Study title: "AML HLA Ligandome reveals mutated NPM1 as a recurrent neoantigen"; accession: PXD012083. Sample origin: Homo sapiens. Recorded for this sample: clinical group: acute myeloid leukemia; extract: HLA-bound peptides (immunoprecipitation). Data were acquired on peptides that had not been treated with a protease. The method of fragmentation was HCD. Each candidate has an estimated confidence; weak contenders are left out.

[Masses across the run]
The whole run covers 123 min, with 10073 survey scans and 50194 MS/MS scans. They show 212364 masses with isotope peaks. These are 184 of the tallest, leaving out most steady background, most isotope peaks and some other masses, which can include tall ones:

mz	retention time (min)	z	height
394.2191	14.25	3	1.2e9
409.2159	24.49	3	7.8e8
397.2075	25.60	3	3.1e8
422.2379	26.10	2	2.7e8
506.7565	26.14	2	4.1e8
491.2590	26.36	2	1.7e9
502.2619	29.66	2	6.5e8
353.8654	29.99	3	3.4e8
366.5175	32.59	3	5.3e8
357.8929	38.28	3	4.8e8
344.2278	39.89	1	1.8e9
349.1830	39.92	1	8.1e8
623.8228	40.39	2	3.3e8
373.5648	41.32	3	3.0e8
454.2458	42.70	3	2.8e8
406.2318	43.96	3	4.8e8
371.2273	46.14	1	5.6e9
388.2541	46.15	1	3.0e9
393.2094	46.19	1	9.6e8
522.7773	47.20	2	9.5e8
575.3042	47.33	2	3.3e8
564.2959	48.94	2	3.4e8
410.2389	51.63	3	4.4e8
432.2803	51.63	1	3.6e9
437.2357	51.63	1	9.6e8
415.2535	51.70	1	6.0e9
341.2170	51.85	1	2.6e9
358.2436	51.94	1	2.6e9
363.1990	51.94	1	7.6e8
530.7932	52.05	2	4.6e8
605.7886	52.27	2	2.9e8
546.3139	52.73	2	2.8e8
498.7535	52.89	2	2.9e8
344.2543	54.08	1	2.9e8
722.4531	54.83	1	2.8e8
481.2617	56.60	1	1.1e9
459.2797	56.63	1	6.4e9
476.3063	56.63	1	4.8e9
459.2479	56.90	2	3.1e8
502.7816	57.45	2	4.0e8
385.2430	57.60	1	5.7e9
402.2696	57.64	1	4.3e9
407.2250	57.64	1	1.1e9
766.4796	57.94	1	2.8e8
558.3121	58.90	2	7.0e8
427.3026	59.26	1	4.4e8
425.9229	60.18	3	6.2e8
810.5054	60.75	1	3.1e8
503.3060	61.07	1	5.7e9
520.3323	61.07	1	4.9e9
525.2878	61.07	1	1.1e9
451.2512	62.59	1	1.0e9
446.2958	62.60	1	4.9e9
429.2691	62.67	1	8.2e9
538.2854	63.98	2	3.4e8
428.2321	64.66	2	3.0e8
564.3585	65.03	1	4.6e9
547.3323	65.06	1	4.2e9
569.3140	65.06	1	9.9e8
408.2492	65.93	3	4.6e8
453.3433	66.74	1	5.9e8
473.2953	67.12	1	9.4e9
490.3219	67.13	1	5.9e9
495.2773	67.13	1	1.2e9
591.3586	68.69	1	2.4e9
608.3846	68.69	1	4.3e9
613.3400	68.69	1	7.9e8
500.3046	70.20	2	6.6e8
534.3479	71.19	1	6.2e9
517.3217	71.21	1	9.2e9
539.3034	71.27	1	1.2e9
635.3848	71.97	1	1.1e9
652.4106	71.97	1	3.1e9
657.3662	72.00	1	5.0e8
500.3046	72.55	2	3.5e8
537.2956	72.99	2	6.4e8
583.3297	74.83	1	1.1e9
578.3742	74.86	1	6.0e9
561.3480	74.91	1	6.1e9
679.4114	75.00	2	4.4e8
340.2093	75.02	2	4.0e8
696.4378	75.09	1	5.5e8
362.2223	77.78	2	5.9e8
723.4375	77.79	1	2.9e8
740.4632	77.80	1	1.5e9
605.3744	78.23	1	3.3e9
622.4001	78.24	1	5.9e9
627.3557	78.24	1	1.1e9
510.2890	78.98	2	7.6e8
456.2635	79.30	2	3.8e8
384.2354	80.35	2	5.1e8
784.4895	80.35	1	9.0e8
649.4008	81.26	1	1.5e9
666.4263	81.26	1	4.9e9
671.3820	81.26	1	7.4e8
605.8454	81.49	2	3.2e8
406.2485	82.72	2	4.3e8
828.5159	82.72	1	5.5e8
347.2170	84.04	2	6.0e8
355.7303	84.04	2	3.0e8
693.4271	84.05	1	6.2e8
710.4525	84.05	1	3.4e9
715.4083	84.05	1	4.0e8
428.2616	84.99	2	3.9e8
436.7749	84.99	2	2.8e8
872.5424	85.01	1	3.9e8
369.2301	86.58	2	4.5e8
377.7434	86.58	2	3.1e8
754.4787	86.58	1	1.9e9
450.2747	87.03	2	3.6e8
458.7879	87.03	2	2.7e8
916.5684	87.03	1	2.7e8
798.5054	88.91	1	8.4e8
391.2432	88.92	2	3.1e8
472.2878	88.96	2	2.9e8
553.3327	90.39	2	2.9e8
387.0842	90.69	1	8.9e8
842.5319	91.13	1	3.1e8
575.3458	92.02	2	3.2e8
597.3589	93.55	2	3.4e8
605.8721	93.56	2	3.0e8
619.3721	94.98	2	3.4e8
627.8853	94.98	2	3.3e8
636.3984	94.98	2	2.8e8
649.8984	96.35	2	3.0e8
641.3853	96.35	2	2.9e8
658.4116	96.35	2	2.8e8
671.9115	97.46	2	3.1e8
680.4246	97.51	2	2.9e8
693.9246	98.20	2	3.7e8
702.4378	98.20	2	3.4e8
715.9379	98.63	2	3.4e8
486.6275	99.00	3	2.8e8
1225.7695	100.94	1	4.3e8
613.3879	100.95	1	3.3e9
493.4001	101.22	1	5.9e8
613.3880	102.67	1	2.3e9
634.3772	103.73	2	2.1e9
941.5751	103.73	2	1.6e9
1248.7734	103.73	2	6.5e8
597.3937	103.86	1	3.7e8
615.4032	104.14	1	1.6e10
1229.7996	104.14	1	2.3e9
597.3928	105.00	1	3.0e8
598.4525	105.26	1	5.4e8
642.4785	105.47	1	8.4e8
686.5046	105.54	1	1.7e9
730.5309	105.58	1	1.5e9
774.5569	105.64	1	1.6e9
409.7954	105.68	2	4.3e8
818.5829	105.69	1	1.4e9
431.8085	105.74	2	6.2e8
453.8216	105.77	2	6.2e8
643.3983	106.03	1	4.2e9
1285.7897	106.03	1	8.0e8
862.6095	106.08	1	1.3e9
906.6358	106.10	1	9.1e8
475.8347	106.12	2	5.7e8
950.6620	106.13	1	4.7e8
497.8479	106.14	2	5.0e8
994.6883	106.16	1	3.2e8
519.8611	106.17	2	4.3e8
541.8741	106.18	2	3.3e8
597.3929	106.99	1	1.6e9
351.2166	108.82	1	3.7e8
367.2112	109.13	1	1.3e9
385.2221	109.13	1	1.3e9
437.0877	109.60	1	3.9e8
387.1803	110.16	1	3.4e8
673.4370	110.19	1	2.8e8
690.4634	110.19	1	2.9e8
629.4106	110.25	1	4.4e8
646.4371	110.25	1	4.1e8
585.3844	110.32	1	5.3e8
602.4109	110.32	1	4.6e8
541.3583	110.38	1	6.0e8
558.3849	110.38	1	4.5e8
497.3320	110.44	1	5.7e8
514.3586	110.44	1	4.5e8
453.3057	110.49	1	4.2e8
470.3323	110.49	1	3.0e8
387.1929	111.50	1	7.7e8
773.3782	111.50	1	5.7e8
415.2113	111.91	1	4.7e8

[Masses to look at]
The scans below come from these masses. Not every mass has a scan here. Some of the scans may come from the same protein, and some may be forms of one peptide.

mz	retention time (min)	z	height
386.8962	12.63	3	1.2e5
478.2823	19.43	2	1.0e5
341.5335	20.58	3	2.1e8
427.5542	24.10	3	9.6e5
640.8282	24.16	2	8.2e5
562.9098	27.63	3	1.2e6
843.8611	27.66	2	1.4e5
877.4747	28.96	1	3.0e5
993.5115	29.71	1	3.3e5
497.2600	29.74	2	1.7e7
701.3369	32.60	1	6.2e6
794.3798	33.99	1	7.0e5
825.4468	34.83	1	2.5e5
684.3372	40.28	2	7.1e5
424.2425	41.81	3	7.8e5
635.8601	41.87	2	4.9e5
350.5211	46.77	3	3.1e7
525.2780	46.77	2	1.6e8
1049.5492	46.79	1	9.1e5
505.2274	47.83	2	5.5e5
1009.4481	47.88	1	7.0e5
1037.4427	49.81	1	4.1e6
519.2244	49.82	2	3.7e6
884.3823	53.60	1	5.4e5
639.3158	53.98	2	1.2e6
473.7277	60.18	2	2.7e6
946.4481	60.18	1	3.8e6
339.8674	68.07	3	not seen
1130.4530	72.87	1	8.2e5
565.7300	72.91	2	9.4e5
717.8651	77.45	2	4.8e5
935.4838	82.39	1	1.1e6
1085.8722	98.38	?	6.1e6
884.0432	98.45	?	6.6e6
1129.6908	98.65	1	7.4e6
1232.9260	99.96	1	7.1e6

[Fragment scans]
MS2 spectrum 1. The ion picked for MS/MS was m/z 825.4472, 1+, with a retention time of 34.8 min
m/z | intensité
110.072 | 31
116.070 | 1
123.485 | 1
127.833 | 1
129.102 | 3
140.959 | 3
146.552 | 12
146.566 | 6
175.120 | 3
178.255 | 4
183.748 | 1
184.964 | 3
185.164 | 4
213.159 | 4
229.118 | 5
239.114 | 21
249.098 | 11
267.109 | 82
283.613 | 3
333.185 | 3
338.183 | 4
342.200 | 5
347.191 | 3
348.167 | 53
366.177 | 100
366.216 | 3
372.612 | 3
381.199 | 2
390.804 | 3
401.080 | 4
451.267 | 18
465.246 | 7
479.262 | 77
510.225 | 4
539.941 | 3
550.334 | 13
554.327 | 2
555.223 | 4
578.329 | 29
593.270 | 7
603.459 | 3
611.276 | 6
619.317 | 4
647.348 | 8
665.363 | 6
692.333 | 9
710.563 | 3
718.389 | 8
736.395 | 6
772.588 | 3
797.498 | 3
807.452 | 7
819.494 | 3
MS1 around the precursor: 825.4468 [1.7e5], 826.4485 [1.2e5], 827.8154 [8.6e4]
Leading candidate: HEVIVSAA
Reliability: 99%
Source protein: Protein RCC2 (RCC2, Q9P258)
Identified fragments: b3 = 366.177, b2 = 267.109, b4 = 479.262, imm. H = 110.072, b5 = 578.329, a2 = 239.114, a4 = 451.267, a5 = 550.334, b7-H2O = 718.389, b6-H2O = 647.348, b6 = 665.363, b7 = 736.395, int(EVI) = 342.200, int(EV) = 229.118, a3 = 338.183, int(VI) = 213.159, int(VI-CO) = 185.164, y4 = 347.191

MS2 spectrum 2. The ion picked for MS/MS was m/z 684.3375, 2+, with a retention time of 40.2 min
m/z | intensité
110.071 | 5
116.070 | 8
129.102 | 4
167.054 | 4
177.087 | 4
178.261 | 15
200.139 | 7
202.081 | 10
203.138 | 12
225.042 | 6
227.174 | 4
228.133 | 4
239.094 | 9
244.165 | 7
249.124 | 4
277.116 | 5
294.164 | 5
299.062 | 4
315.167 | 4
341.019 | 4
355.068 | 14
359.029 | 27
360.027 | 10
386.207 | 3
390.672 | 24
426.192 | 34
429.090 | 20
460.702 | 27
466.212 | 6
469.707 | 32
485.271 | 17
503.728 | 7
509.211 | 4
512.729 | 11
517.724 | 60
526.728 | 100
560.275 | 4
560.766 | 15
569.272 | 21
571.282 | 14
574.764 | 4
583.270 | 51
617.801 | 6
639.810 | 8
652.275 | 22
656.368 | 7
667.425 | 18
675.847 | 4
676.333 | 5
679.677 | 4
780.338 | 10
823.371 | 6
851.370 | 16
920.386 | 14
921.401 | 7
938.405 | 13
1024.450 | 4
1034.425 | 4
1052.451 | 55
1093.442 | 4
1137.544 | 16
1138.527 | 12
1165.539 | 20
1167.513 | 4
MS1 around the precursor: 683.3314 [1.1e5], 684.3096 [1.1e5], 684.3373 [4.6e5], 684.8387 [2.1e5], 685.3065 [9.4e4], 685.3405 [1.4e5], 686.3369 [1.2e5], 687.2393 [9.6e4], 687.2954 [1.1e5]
Leading candidate: HRGDADQASNILA
Reliability: 99%
Source protein: Matrin-3 (MATR3, P43243)
Identified fragments: b10^2 = 526.728, b10-H2O^2 = 517.724, b10 = 1052.451, b11^2 = 583.270, b8^2 = 426.192, b9^2 = 469.707, b9-H2O^2 = 460.702, b7^2 = 390.672, b6 = 652.275, b11 = 1165.539, b8 = 851.370, a11 = 1137.544, b9-H2O = 920.386, b9 = 938.405, y2 = 203.138, int(SN) = 202.081, b7 = 780.338, b12^2 = 639.810, int(NI-CO) = 200.139, b4 = 466.212, imm. H = 110.071, b2 = 294.164, int(SNI) = 315.167, a10 = 1024.450, int(IL) = 227.174, int(NI) = 228.133, b11-NH3^2 = 574.764, b10-H2O = 1034.425

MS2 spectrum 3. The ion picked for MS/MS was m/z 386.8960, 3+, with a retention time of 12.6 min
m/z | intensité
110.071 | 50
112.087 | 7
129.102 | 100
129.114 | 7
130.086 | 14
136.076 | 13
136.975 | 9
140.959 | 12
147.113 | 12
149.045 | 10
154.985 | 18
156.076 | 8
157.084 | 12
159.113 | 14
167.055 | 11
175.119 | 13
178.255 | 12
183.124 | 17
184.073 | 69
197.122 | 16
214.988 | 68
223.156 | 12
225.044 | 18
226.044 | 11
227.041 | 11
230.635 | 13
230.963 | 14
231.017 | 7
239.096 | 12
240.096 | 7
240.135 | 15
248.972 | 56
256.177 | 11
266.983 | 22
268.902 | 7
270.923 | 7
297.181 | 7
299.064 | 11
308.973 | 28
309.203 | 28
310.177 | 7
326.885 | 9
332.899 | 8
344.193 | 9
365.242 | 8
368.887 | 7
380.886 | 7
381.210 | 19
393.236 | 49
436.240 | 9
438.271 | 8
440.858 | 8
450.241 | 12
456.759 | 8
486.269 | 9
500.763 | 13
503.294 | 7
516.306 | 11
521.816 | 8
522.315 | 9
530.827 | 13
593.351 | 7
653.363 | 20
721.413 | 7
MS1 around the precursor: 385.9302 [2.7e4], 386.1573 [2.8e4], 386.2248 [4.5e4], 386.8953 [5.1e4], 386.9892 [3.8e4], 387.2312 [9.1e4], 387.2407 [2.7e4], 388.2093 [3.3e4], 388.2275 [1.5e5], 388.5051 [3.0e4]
Leading candidate: RVHLSQKYK
Reliability: 99%
Source protein: Matrin-3 (MATR3, P43243)
Identified fragments: y1-H2O = 129.102, imm. H = 110.071, b3 = 393.236, y5 = 653.363, b3^2 = 197.122, y1-NH3 = 130.086, imm. Y = 136.076, y1 = 147.113, b2 = 256.177, int(SQK) = 344.193, y3 = 438.271, a3 = 365.242, imm. R-NH3 = 112.087, b5^2 = 297.181, a1 = 129.114, y2 = 310.177, b6 = 721.413, b5 = 593.351

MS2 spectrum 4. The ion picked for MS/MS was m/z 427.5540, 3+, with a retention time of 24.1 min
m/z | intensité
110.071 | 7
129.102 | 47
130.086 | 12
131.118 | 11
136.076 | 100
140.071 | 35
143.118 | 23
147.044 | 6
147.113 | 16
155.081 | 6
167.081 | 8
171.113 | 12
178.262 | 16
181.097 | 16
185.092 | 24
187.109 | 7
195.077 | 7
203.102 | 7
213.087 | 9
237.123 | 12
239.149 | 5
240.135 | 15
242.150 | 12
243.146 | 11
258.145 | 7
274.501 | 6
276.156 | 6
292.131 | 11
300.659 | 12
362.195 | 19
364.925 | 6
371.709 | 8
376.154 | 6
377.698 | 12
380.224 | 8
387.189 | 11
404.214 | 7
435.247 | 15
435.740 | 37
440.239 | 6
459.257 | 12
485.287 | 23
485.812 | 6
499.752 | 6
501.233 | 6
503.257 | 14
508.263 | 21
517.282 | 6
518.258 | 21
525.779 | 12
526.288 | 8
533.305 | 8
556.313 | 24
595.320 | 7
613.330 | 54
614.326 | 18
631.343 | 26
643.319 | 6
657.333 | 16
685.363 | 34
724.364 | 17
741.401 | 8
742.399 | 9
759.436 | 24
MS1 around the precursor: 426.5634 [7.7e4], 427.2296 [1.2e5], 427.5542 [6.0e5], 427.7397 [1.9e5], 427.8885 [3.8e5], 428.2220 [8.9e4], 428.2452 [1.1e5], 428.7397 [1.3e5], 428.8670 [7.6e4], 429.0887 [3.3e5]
Leading candidate: ETYQKLNQEK
Reliability: 99%
Source protein: Peroxisomal acyl-coenzyme A oxidase 3 (ACOX3, O15254)
Identified fragments: imm. Y = 136.076, y5-H2O = 613.330, y1-H2O = 129.102, y7-NH3^2 = 435.740, y5 = 631.343, y6 = 759.436, y4 = 518.258, y1 = 147.113, y7-H2O^2 = 435.247, b8^2 = 503.257, y1-NH3 = 130.086, y8^2 = 525.779, y3-NH3 = 387.189, int(YQ) = 292.131, b2-H2O = 213.087, y6-NH3^2 = 371.709, int(YQKL) = 533.305, y6^2 = 380.224, y3 = 404.214, y2-H2O = 258.145, a2 = 203.102, y2 = 276.156, y4-NH3 = 501.233, b3-H2O = 376.154

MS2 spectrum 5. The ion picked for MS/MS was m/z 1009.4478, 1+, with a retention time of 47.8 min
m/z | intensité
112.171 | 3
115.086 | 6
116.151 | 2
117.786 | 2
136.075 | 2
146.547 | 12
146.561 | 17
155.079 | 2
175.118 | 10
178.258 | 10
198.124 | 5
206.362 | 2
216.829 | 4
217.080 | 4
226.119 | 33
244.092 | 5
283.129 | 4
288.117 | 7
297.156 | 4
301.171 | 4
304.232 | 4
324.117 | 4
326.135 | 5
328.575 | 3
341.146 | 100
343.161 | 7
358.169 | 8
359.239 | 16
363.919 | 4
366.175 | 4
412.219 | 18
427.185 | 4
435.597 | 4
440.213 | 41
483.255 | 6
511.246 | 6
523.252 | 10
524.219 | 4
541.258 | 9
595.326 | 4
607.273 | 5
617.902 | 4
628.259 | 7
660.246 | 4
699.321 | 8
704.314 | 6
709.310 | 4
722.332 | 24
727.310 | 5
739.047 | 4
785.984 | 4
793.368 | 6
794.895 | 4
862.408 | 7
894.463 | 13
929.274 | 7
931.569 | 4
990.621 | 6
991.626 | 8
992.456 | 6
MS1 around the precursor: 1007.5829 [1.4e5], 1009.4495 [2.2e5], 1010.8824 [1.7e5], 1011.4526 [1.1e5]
Leading candidate: SEAPQDVTY
Reliability: 90%
Source protein: Leukocyte immunoglobulin-like receptor subfamily B member 1 (LILRB1, Q8NHL6) (or a close relative)
Identified fragments: y6 = 722.332, b6 = 628.259, b3 = 288.117, y6-H2O = 704.314, y7 = 793.368, y5-H2O = 607.273, b7-H2O = 709.310, y2 = 283.129, b2 = 217.080, imm. Y = 136.075

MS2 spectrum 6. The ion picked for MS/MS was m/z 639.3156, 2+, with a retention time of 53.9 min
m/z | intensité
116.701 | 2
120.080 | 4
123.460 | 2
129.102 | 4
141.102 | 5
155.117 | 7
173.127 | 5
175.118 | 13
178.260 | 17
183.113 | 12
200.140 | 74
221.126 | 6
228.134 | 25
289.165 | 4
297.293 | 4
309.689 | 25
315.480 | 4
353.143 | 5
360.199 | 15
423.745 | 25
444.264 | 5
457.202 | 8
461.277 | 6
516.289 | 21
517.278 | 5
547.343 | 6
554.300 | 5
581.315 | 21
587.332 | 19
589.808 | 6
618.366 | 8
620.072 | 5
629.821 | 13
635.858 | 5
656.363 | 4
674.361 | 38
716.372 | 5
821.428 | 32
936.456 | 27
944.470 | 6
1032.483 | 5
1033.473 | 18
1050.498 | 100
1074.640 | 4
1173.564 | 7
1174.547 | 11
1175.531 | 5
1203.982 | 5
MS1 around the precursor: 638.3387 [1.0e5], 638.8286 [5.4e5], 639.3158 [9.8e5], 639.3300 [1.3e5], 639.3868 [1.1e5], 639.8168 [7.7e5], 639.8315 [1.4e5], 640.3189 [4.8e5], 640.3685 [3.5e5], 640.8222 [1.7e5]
Leading candidate: NINDFSAGVANR
Reliability: 99%
Source protein: Glutamine synthetase (GLUL, P15104)
Identified fragments: y10 = 1050.498, a2 = 200.140, y7 = 674.361, y8 = 821.428, y9 = 936.456, b2 = 228.134, y5 = 516.289, y6 = 587.332, y10-NH3 = 1033.473, y3 = 360.199, y1 = 175.118, b4 = 457.202, y10-H2O = 1032.483, imm. F = 120.080, y2 = 289.165

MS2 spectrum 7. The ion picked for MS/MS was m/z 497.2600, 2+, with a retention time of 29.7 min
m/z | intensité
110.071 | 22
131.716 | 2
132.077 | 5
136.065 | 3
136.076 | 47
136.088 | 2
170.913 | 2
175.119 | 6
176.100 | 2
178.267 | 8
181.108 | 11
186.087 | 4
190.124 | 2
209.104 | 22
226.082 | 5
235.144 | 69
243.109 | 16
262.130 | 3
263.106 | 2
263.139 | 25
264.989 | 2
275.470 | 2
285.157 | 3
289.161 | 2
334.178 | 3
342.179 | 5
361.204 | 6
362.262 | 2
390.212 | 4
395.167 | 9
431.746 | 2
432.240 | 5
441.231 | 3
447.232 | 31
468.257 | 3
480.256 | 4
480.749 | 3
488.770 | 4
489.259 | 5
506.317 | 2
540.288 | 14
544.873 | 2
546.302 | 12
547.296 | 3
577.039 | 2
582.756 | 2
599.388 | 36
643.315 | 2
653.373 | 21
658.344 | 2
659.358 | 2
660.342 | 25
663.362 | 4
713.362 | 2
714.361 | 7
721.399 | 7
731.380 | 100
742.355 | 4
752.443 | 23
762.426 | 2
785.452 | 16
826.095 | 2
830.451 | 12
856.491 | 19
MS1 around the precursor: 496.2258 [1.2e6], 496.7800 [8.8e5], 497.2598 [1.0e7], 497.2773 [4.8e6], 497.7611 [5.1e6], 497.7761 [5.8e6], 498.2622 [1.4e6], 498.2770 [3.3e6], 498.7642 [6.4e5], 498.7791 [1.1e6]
Leading candidate: YVANVGTNR
Reliability: 99%
Source protein: TGF-beta-activated kinase 1 and MAP3K7-binding protein 1 (TAB1, Q15750)
Identified fragments: y7 = 731.380, a2 = 235.144, imm. Y = 136.076, y4 = 447.232, y6 = 660.342, b2 = 263.139, y8 = 830.451, y5 = 546.302, y7-NH3 = 714.361, y1 = 175.119, int(ANVG) = 342.179, int(AN) = 186.087, y3 = 390.212, int(VAN) = 285.157, b3 = 334.178, y7-H2O = 713.362, y2 = 289.161, y6-NH3 = 643.315

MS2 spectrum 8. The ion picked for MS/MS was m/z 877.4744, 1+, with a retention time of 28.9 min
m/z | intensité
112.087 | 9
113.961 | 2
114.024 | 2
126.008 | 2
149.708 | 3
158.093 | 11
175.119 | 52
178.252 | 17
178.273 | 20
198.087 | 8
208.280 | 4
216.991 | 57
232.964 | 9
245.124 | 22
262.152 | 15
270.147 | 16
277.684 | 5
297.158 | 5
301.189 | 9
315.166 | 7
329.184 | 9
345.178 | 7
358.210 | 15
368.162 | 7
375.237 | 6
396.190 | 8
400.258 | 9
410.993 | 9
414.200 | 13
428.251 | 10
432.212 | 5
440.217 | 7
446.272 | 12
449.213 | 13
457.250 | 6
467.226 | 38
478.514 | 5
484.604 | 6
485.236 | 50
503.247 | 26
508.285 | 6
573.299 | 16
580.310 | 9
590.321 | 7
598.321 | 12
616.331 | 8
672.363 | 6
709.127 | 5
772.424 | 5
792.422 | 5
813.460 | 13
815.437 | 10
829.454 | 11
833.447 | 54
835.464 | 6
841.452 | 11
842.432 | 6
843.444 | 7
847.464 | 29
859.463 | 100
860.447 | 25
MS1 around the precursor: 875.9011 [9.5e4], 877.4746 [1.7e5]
Leading candidate: STVGSAISR
Reliability: 99%
Source protein: Tumor protein D54 (TPD52L2, O43399)
Identified fragments: precursor-H2O = 859.463, y1 = 175.119, b6-H2O = 485.236, b6 = 503.247, precursor-NH3 = 860.447, y6-NH3 = 573.299, y2 = 262.152, b5-H2O = 414.200, y4 = 446.272, b7-H2O = 598.321, imm. R-NH3 = 112.087, int(GSAI) = 329.184, b7 = 616.331, y6 = 590.321, int(VGSA) = 315.166, b4 = 345.178, y7-NH3 = 672.363, y3 = 375.237, b5 = 432.212, y8-H2O = 772.424

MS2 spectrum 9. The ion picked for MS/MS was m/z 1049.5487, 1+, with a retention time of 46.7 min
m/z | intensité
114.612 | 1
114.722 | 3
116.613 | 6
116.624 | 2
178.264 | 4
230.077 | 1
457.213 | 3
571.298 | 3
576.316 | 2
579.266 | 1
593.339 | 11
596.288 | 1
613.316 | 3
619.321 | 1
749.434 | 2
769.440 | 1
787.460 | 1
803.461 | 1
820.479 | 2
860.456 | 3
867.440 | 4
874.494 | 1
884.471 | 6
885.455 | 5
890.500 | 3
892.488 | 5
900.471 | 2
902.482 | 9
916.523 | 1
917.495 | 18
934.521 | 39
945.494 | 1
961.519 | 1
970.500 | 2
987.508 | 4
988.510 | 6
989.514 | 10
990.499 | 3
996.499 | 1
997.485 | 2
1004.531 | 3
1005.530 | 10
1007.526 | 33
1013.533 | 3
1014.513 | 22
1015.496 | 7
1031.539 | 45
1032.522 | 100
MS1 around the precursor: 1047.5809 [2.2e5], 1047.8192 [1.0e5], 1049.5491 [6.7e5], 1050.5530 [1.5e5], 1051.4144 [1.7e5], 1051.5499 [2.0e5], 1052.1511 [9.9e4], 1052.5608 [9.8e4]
Leading candidate: DNARRLTGF
Reliability: 99%
Source protein: Glutamine synthetase (GLUL, P15104)
Identified fragments: precursor-NH3 = 1032.522, precursor-H2O = 1031.539, y8 = 934.521, y8-NH3 = 917.495, y5 = 593.339, b8 = 884.471, b8-NH3 = 867.440, b4 = 457.213, b5 = 613.316, y7 = 820.479, y5-NH3 = 576.316, y6 = 749.434, y7-NH3 = 803.461, b2 = 230.077, b5-NH3 = 596.288

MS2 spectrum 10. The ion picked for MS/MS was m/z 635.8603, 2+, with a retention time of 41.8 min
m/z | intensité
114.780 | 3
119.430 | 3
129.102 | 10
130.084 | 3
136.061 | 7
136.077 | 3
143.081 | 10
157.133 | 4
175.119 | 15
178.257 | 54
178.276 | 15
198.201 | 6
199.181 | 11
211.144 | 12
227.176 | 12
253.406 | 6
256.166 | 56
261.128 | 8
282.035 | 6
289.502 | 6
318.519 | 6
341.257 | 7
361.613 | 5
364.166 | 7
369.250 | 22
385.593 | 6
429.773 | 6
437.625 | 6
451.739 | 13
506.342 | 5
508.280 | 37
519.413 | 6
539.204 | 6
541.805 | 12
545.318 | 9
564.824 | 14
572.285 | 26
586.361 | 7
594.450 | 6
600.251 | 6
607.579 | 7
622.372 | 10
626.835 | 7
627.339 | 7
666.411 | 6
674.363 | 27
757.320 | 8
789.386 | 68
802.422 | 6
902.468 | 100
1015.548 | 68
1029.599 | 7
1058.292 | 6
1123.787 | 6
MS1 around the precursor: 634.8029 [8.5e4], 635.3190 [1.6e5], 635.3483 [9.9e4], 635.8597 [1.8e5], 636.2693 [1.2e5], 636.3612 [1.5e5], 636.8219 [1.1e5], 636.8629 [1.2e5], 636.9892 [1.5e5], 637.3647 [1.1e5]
Leading candidate: AAILLDEQNKR
Reliability: 99%
Source protein: Zinc finger matrin-type protein 5 (ZMAT5, Q9UDW3)
Identified fragments: y7 = 902.468, y8 = 1015.548, y6 = 789.386, b3 = 256.166, y8^2 = 508.280, y5 = 674.363, b4 = 369.250, y1 = 175.119, y9^2 = 564.824, y7^2 = 451.739, int(IL) = 227.176, int(IL-CO) = 199.181, b2 = 143.081, y4 = 545.318, precursor-NH3^2 = 627.339, a4 = 341.257

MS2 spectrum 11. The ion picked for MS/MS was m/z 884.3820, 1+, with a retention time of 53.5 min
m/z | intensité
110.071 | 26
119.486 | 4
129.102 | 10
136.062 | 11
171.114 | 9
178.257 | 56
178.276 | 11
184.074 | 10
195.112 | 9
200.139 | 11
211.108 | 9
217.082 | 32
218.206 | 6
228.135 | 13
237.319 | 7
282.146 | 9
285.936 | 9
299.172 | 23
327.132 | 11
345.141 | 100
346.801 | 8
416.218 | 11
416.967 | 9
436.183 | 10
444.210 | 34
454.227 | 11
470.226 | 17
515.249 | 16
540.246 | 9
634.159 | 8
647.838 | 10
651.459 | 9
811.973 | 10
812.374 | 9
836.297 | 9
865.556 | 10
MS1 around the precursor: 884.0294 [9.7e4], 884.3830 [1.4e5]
Leading candidate: SEQVAMGY
Reliability: 95%
Source protein: Protein RCC2 (RCC2, Q9P258)
Identified fragments: b3 = 345.141, b4 = 444.210, b2 = 217.082, int(QVA) = 299.172, b5 = 515.249, y5 = 540.246

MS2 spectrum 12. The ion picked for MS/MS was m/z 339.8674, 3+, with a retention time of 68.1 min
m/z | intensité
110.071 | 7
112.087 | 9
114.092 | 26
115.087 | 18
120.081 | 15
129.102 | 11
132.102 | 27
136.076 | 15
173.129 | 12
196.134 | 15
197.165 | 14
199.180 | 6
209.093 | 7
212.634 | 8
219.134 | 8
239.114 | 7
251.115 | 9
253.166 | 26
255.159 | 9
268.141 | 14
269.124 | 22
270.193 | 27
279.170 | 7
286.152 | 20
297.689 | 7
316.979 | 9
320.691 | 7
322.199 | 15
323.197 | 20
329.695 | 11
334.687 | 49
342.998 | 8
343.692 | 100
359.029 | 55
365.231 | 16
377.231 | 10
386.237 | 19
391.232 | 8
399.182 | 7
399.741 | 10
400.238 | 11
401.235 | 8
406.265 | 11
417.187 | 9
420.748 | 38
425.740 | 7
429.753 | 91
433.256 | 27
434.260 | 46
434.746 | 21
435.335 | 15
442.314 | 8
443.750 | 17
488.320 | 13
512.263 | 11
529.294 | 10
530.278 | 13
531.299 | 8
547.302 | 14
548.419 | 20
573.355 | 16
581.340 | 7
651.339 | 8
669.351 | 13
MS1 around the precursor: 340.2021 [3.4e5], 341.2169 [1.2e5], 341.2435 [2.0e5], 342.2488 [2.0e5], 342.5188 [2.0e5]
Leading candidate: none found

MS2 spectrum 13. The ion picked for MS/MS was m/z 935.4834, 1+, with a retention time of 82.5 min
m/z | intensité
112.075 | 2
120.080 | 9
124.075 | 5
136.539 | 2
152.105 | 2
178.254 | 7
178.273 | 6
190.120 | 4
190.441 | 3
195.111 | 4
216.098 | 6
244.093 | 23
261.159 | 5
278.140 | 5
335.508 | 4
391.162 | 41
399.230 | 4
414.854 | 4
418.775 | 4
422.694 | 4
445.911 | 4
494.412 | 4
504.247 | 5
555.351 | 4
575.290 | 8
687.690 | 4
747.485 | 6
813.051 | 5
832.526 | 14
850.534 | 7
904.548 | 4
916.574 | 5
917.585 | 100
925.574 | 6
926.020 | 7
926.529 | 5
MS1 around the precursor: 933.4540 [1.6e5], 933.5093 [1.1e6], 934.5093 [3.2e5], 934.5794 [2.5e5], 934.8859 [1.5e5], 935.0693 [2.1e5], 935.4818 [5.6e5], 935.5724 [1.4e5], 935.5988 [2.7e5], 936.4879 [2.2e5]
Leading candidate: NEFLAQTL
Reliability: 80%
Source protein: Leukotriene A-4 hydrolase (LTA4H, P09960), if the peptide is right
Identified fragments: b3 = 391.162, b2 = 244.093, imm. F = 120.080, b5 = 575.290, a2 = 216.098, b4 = 504.247

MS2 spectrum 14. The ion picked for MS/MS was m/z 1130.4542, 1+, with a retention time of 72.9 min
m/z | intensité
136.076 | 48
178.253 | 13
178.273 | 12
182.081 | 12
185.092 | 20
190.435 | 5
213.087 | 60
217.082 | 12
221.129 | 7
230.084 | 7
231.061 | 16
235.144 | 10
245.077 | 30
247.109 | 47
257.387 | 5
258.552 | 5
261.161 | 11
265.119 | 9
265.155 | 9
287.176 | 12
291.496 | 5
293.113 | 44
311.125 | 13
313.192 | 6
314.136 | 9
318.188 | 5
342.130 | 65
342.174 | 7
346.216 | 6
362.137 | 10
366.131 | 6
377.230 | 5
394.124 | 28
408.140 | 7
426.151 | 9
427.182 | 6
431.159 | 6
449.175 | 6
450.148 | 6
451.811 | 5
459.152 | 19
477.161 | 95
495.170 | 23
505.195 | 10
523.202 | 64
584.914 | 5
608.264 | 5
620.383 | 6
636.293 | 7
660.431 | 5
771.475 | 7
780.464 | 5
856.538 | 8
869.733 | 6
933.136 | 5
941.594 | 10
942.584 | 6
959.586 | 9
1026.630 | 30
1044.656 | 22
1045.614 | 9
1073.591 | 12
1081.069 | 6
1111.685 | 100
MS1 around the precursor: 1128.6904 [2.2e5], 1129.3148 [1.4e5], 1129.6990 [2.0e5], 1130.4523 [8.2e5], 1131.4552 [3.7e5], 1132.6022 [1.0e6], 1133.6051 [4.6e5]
Leading candidate: DDYTIPDEY
Reliability: 99%
Source protein: Matrin-3 (MATR3, P43243)
Identified fragments: b4-H2O = 477.161, int(PDE) = 342.130, y4 = 523.202, imm. Y = 136.076, y2-H2O = 293.113, b3 = 394.124, b4 = 495.170, b2 = 231.061, y2 = 311.125, y1 = 182.081, y4-H2O = 505.195, y3 = 426.151, y3-H2O = 408.140, y5 = 636.293, a3 = 366.131, b5 = 608.264

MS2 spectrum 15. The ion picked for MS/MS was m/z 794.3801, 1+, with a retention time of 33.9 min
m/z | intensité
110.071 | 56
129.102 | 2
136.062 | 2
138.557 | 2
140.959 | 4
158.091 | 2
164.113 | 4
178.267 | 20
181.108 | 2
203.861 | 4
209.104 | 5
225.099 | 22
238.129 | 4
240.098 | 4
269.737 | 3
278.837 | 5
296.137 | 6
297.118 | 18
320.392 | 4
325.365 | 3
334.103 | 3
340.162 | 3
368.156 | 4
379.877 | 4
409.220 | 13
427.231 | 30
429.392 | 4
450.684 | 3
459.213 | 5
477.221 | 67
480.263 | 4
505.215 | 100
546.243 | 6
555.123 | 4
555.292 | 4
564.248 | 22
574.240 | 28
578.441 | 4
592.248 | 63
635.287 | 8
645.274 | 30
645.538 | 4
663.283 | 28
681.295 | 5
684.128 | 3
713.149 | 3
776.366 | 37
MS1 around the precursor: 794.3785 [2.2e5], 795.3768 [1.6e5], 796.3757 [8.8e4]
Leading candidate: (pyro)-QQGAHSAL
Reliability: 99%
Source protein: Matrin-3 (MATR3, P43243)
Identified fragments: b5 = 505.215, a5 = 477.221, b6 = 592.248, imm. H = 110.071, precursor-H2O = 776.366, b7-H2O = 645.274, y4 = 427.231, b7 = 663.283, b6-H2O = 574.240, a6 = 564.248, int(HS) = 225.099, b3 = 297.118, y4-H2O = 409.220, a7 = 635.287, int(AHS) = 296.137, int(AH) = 209.104, y5-H2O = 480.263, y6 = 555.292, b2 = 240.098, b4 = 368.156, a4 = 340.162, int(AH-CO) = 181.108

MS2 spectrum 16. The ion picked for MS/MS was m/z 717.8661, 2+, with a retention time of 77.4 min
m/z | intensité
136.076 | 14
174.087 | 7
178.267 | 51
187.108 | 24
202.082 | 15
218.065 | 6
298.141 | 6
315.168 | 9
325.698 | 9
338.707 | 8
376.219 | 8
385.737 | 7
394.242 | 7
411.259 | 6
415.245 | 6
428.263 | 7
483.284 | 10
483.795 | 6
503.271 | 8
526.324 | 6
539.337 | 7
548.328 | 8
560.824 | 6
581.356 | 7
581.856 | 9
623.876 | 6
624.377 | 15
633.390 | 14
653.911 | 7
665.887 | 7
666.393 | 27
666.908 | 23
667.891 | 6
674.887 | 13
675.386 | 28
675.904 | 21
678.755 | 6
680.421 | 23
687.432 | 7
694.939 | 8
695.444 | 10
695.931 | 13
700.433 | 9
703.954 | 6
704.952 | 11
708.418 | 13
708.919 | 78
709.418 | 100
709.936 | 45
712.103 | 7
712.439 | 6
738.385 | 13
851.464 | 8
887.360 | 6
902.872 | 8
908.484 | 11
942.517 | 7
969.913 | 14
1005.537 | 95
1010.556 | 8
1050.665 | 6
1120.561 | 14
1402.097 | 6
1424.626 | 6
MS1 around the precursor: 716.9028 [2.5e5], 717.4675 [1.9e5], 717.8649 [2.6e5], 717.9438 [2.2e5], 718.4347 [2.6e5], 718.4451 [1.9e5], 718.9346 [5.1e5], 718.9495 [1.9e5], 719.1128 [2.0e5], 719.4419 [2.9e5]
Leading candidate: NSLDPGLFVESTR
Reliability: 99%
Source protein: Max-like protein X (MLX, Q9UH92)
Identified fragments: y9 = 1005.537, b2 = 202.082, y10 = 1120.561, y6 = 738.385, y8 = 908.484, b3 = 315.168, y9^2 = 503.271, y7 = 851.464, a2 = 174.087, b3-NH3 = 298.141

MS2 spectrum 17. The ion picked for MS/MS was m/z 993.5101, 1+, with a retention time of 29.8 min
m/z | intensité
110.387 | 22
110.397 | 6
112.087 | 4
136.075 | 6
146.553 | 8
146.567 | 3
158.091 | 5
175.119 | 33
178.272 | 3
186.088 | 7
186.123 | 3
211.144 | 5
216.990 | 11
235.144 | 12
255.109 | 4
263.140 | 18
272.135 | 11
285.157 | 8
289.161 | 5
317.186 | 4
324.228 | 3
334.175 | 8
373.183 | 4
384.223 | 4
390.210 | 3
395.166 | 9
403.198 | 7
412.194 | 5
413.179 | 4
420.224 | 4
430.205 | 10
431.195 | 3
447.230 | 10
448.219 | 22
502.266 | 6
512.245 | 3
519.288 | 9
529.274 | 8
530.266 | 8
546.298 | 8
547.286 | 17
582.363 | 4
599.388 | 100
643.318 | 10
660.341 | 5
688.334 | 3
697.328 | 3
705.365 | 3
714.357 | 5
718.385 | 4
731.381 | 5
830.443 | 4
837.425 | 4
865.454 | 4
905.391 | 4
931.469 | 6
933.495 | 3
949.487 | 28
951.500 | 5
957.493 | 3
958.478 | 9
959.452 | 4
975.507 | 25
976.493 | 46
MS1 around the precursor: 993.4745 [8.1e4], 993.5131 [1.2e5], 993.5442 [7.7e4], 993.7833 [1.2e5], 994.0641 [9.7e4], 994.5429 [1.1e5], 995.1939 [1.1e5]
Same neutral mass as scan 7, in a different charge state and at about the same time. The peaks in common include scan 7's y1, y2, y3, y4, y5, y6, y7 and y8.
Leading candidate: YVANVGTNR
Reliability: 99%
Source protein: TGF-beta-activated kinase 1 and MAP3K7-binding protein 1 (TAB1, Q15750)
Identified fragments: precursor-NH3 = 976.493, y1 = 175.119, precursor-H2O = 975.507, b4 = 448.219, b2 = 263.140, b5 = 547.286, a2 = 235.144, y6-NH3 = 643.318, b4-H2O = 430.205, y4 = 447.230, a5 = 519.288, b3 = 334.175, b5-NH3 = 530.266, y5 = 546.298, int(VAN) = 285.157, b5-H2O = 529.274, int(AN) = 186.088, imm. Y = 136.075, int(AN-CO) = 158.091, y6 = 660.341, y7-NH3 = 714.357, y7 = 731.381, y2 = 289.161, a4 = 420.224, int(VANV) = 384.223, imm. R-NH3 = 112.087, y8 = 830.443, b7 = 705.365, b7-NH3 = 688.334, b4-NH3 = 431.195, y3 = 390.210

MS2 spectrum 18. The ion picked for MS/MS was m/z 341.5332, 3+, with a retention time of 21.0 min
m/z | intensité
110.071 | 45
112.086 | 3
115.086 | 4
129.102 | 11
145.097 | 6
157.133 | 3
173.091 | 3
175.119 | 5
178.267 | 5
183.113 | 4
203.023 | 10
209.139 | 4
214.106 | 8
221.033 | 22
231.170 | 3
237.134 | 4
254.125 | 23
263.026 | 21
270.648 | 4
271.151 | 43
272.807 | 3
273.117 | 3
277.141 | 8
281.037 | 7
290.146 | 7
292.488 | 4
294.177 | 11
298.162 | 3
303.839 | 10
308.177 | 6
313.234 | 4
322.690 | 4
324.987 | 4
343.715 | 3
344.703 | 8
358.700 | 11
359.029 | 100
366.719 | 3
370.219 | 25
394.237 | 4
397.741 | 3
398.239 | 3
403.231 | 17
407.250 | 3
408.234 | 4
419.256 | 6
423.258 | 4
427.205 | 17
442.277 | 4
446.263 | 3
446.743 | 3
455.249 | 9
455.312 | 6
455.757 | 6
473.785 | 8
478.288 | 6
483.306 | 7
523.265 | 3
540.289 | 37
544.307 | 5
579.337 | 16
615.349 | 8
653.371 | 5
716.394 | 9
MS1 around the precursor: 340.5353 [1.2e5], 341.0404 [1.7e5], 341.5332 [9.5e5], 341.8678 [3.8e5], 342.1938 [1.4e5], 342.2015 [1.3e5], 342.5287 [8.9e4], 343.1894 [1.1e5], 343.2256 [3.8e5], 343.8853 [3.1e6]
Leading candidate: NRVIHRDL
Reliability: 65%
Could also be: RNVLHRDL - 20%
Source protein: Serine/threonine-protein kinase PLK1 (PLK1, P53350), if the peptide is right
Identified fragments, assuming the first: imm. H = 110.071, b2 = 271.151, y4 = 540.289, b3 = 370.219, b2-NH3 = 254.125, y3 = 403.231, b4 = 483.306, a4 = 455.312, y5 = 653.371, y4^2 = 270.648, imm. R-NH3 = 112.086, y4-NH3 = 523.265, int(IHR) = 407.250, y7-NH3^2 = 446.263

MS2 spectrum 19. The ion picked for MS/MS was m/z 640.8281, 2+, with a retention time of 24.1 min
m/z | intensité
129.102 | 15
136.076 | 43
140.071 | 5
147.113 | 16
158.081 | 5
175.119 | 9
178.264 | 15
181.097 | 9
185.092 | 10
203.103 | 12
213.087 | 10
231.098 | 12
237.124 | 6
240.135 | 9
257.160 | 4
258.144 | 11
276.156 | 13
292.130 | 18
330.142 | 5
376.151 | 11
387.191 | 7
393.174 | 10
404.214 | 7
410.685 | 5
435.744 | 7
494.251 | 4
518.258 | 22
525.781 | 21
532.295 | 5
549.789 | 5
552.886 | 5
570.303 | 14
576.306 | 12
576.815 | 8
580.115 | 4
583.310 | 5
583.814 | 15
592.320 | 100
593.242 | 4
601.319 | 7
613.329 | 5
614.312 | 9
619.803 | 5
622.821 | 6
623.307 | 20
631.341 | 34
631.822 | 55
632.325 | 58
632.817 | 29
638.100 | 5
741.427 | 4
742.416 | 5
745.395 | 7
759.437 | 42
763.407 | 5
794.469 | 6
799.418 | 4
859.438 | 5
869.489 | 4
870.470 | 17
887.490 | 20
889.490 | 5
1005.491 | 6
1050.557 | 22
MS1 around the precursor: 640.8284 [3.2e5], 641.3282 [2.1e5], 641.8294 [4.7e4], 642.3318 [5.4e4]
Same neutral mass as scan 4, at another charge and at about the same time. The peaks in common include that scan's y1, y2, y3, y4, y5, y6 and y8^2.
Leading candidate: ETYQKLNQEK
Reliability: 99%
Source protein: Peroxisomal acyl-coenzyme A oxidase 3 (ACOX3, O15254)
Identified fragments: precursor-H2O^2 M+1 = 632.325, precursor-H2O^2 = 631.822, imm. Y = 136.076, y6 = 759.437, y5 = 631.341, y8 = 1050.557, y4 = 518.258, y8^2 = 525.781, y7 = 887.490, int(YQ) = 292.130, y7-NH3 = 870.470, y1 = 147.113, y1-H2O = 129.102, y2 = 276.156, a2 = 203.103, b2 = 231.098, y9^2 = 576.306, y2-H2O = 258.144, b3-H2O = 376.151, int(TYQ) = 393.174, b2-H2O = 213.087, y5-NH3 = 614.312, y3-NH3 = 387.191, b6-H2O = 745.395, y3 = 404.214, b8 = 1005.491, y6-NH3 = 742.416, y5-H2O = 613.329, b7-H2O = 859.438, y6-H2O = 741.427, b8-H2O^2 = 494.251, y7-H2O = 869.489, int(QK) = 257.160

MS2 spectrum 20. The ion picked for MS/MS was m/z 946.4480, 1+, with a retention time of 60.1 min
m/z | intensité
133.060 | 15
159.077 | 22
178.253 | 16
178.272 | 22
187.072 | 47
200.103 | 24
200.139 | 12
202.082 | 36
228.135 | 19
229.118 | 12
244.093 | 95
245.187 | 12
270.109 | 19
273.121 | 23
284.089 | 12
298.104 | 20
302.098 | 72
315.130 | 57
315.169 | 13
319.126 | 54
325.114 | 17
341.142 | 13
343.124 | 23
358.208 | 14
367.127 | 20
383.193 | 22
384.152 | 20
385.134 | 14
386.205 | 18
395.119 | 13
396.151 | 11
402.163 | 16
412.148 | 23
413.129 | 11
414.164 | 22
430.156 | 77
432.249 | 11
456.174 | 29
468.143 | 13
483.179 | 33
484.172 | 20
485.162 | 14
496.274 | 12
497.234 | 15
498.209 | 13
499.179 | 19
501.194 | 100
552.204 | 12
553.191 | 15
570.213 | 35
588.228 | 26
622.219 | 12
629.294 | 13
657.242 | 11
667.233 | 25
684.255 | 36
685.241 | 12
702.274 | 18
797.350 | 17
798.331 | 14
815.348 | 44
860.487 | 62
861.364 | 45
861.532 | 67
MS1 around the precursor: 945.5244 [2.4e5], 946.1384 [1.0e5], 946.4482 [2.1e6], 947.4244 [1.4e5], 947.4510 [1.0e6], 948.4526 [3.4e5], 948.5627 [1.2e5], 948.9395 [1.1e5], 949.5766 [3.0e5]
Leading candidate: DADQASNIL
Reliability: 99%
Source protein: Matrin-3 (MATR3, P43243)
Identified fragments: b5 = 501.194, b4 = 430.156, b3 = 302.098, int(ADQ) = 315.130, b2 = 187.072, b8 = 815.348, b7-H2O = 684.255, b6-H2O = 570.213, b5-H2O = 483.179, b6 = 588.228, b4-H2O = 412.148, int(ASN) = 273.121, a2 = 159.077, b5-NH3 = 484.172, b7 = 702.274, int(ASNI) = 386.205, b8-H2O = 797.350, a4 = 402.163, b8-NH3 = 798.331, int(SNI) = 315.169, y2 = 245.187, b7-NH3 = 685.241, b4-NH3 = 413.129

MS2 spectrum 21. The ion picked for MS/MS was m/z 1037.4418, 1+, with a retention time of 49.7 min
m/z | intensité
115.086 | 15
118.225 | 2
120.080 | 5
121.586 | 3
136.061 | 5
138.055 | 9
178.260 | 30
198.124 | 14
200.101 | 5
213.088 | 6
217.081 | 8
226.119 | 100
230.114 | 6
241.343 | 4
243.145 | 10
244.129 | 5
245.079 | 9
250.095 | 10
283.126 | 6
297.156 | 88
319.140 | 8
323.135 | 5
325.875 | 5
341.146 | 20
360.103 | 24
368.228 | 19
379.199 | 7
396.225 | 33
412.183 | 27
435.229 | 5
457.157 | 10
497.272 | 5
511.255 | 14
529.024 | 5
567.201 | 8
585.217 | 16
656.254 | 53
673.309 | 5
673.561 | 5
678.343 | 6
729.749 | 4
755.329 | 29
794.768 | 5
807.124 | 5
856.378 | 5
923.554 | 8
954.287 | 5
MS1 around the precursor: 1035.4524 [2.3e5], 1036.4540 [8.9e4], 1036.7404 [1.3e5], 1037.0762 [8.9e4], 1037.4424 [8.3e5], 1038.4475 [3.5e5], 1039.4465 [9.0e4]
Leading candidate: DEDPQAVTY
Reliability: 99%
Source protein: Leukocyte immunoglobulin-like receptor subfamily B member 1 (LILRB1, Q8NHL6) (or a close relative)
Identified fragments: int(PQA) = 297.156, b6 = 656.254, int(PQAV) = 396.225, b7 = 755.329, int(DPQA) = 412.183, b3 = 360.103, int(DPQ) = 341.146, b5 = 585.217, b4 = 457.157, b2 = 245.079, a2 = 217.081, b5-H2O = 567.201, y2 = 283.126, y6 = 678.343, b8 = 856.378, int(PQAVT) = 497.272, y4-H2O = 435.229

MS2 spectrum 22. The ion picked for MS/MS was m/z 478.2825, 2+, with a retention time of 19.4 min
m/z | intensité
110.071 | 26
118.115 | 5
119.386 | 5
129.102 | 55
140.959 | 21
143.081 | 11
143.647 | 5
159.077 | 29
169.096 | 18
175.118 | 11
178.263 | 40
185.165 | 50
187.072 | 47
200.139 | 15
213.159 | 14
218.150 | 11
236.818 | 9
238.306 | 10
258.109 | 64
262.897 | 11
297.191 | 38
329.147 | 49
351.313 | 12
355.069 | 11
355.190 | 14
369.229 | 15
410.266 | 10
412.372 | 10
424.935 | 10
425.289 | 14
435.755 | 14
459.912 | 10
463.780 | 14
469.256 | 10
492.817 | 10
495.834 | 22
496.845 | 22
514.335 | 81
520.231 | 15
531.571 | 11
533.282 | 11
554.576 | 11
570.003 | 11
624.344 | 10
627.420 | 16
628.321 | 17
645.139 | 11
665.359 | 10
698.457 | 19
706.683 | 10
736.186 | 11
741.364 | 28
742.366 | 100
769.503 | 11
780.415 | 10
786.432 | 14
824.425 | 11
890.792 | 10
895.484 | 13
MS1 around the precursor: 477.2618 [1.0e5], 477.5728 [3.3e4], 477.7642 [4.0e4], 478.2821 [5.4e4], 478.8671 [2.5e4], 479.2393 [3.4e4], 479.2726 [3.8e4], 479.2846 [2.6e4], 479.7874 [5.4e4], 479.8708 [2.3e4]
Leading candidate: DAAAIPAKKA
Reliability: 99%
Source protein: Uracil-DNA glycosylase (UNG, P13051)
Identified fragments: y5 = 514.335, b3 = 258.109, b4 = 329.147, b2 = 187.072, int(PAK) = 297.191, a2 = 159.077, y7 = 698.457, y6 = 627.420, y2-H2O = 200.139, int(PAKK) = 425.289, y2 = 218.150

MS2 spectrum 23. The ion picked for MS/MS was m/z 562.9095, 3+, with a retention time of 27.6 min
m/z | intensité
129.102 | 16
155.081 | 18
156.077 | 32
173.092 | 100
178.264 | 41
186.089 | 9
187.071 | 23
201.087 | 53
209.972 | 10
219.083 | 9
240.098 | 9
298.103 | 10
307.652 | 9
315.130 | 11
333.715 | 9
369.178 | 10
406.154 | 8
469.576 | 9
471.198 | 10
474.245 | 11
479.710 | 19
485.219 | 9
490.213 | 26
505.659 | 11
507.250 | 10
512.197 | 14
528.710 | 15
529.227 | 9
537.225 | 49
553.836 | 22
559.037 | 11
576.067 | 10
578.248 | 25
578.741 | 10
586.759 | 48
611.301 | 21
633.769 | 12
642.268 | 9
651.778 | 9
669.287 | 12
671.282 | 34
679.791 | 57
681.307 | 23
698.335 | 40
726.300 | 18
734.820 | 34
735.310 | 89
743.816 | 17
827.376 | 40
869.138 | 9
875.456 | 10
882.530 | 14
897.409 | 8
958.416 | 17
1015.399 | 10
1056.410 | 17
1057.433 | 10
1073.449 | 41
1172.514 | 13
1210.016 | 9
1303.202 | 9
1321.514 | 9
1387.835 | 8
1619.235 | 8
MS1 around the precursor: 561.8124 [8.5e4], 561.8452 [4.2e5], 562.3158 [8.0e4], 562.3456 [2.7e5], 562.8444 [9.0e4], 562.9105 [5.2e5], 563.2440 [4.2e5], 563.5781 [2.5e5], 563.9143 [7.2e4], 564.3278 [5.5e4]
Leading candidate: AEQGEVDMESHRNAN
Reliability: 99%
Source protein: CD99 antigen (CD99, P14209)
Identified fragments: a2 = 173.092, y13-NH3^2 = 735.310, y12^2 = 679.791, b2 = 201.087, y9^2 = 537.225, y10^2 = 586.759, y9 = 1073.449, y7 = 827.376, y6 = 698.335, y13-H2O^2 = 734.820, y12-NH3^2 = 671.282, y10-NH3^2 = 578.248, y2-NH3 = 187.071, y6-NH3 = 681.307, y5 = 611.301, y8^2 = 479.710, y8 = 958.416, y13^2 = 743.816, y9-NH3 = 1056.410, y9-NH3^2 = 528.710, y10 = 1172.514, int(EQG) = 315.130, y4 = 474.245, y8-NH3^2 = 471.198, y2-H2O = 186.089, y11-H2O^2 = 642.268

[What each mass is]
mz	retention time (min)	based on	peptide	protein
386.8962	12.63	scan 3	RVHLSQKYK	MATR3
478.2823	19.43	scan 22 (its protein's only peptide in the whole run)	DAAAIPAKKA	UNG (rests on one peptide)
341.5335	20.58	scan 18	NRVIHRDL (uncertain)	PLK1, if the peptide is right
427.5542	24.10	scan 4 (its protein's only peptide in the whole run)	ETYQKLNQEK	ACOX3 (rests on one peptide)
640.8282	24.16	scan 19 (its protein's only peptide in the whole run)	ETYQKLNQEK	ACOX3 (rests on one peptide)
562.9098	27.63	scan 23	AEQGEVDMESHRNAN	CD99
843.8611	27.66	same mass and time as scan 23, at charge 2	AEQGEVDMESHRNAN	CD99
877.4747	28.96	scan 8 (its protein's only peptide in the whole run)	STVGSAISR	TPD52L2 (rests on one peptide)
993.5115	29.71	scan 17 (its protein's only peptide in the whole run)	YVANVGTNR	TAB1 (rests on one peptide)
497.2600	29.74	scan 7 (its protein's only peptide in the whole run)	YVANVGTNR	TAB1 (rests on one peptide)
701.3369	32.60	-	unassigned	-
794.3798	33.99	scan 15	(pyro)-QQGAHSAL	MATR3
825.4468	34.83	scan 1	HEVIVSAA	RCC2
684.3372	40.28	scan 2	HRGDADQASNILA	MATR3
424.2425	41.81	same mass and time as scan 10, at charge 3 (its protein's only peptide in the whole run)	AAILLDEQNKR	ZMAT5 (rests on one peptide)
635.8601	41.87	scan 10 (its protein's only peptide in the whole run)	AAILLDEQNKR	ZMAT5 (rests on one peptide)
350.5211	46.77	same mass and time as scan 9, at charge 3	DNARRLTGF	GLUL
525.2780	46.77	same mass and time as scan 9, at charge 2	DNARRLTGF	GLUL
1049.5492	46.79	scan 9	DNARRLTGF	GLUL
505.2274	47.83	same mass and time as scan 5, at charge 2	SEAPQDVTY	LILRB1 (or a close relative)
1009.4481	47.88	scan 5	SEAPQDVTY	LILRB1 (or a close relative)
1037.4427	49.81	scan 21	DEDPQAVTY	LILRB1 (or a close relative)
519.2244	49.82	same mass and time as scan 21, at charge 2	DEDPQAVTY	LILRB1 (or a close relative)
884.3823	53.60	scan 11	SEQVAMGY	RCC2
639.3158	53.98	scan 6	NINDFSAGVANR	GLUL
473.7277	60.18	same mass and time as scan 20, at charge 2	DADQASNIL	MATR3
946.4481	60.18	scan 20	DADQASNIL	MATR3
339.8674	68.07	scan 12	unassigned	-
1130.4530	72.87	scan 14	DDYTIPDEY	MATR3
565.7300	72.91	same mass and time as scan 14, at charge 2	DDYTIPDEY	MATR3
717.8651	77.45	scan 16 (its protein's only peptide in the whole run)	NSLDPGLFVESTR	MLX (rests on one peptide)
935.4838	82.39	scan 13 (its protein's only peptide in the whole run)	NEFLAQTL (uncertain)	LTA4H, if the peptide is right (rests on one peptide)
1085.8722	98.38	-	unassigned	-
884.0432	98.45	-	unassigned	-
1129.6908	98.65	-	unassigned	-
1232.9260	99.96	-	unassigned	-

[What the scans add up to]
- Scans 1 and 11: 2 peptides of Protein RCC2 (RCC2, Q9P258). These scans cover residues 201-208 and 486-493 of its 522 residues.
- Scans 2, 3, 14, 15 and 20: 5 peptides of Matrin-3 (MATR3, P43243). These scans cover residues 66-73, 101-113, 467-475 and 771-779 of its 847 residues.
- Scans 5 and 21: 2 peptides of Leukocyte immunoglobulin-like receptor subfamily B member 1 (LILRB1, Q8NHL6). These scans cover residues 554-562 and 606-614 of its 650 residues. Each could also come from a close relative.
- Scans 6 and 9: 2 peptides of Glutamine synthetase (GLUL, P15104). These scans cover residues 295-303 and 308-319 of its 373 residues.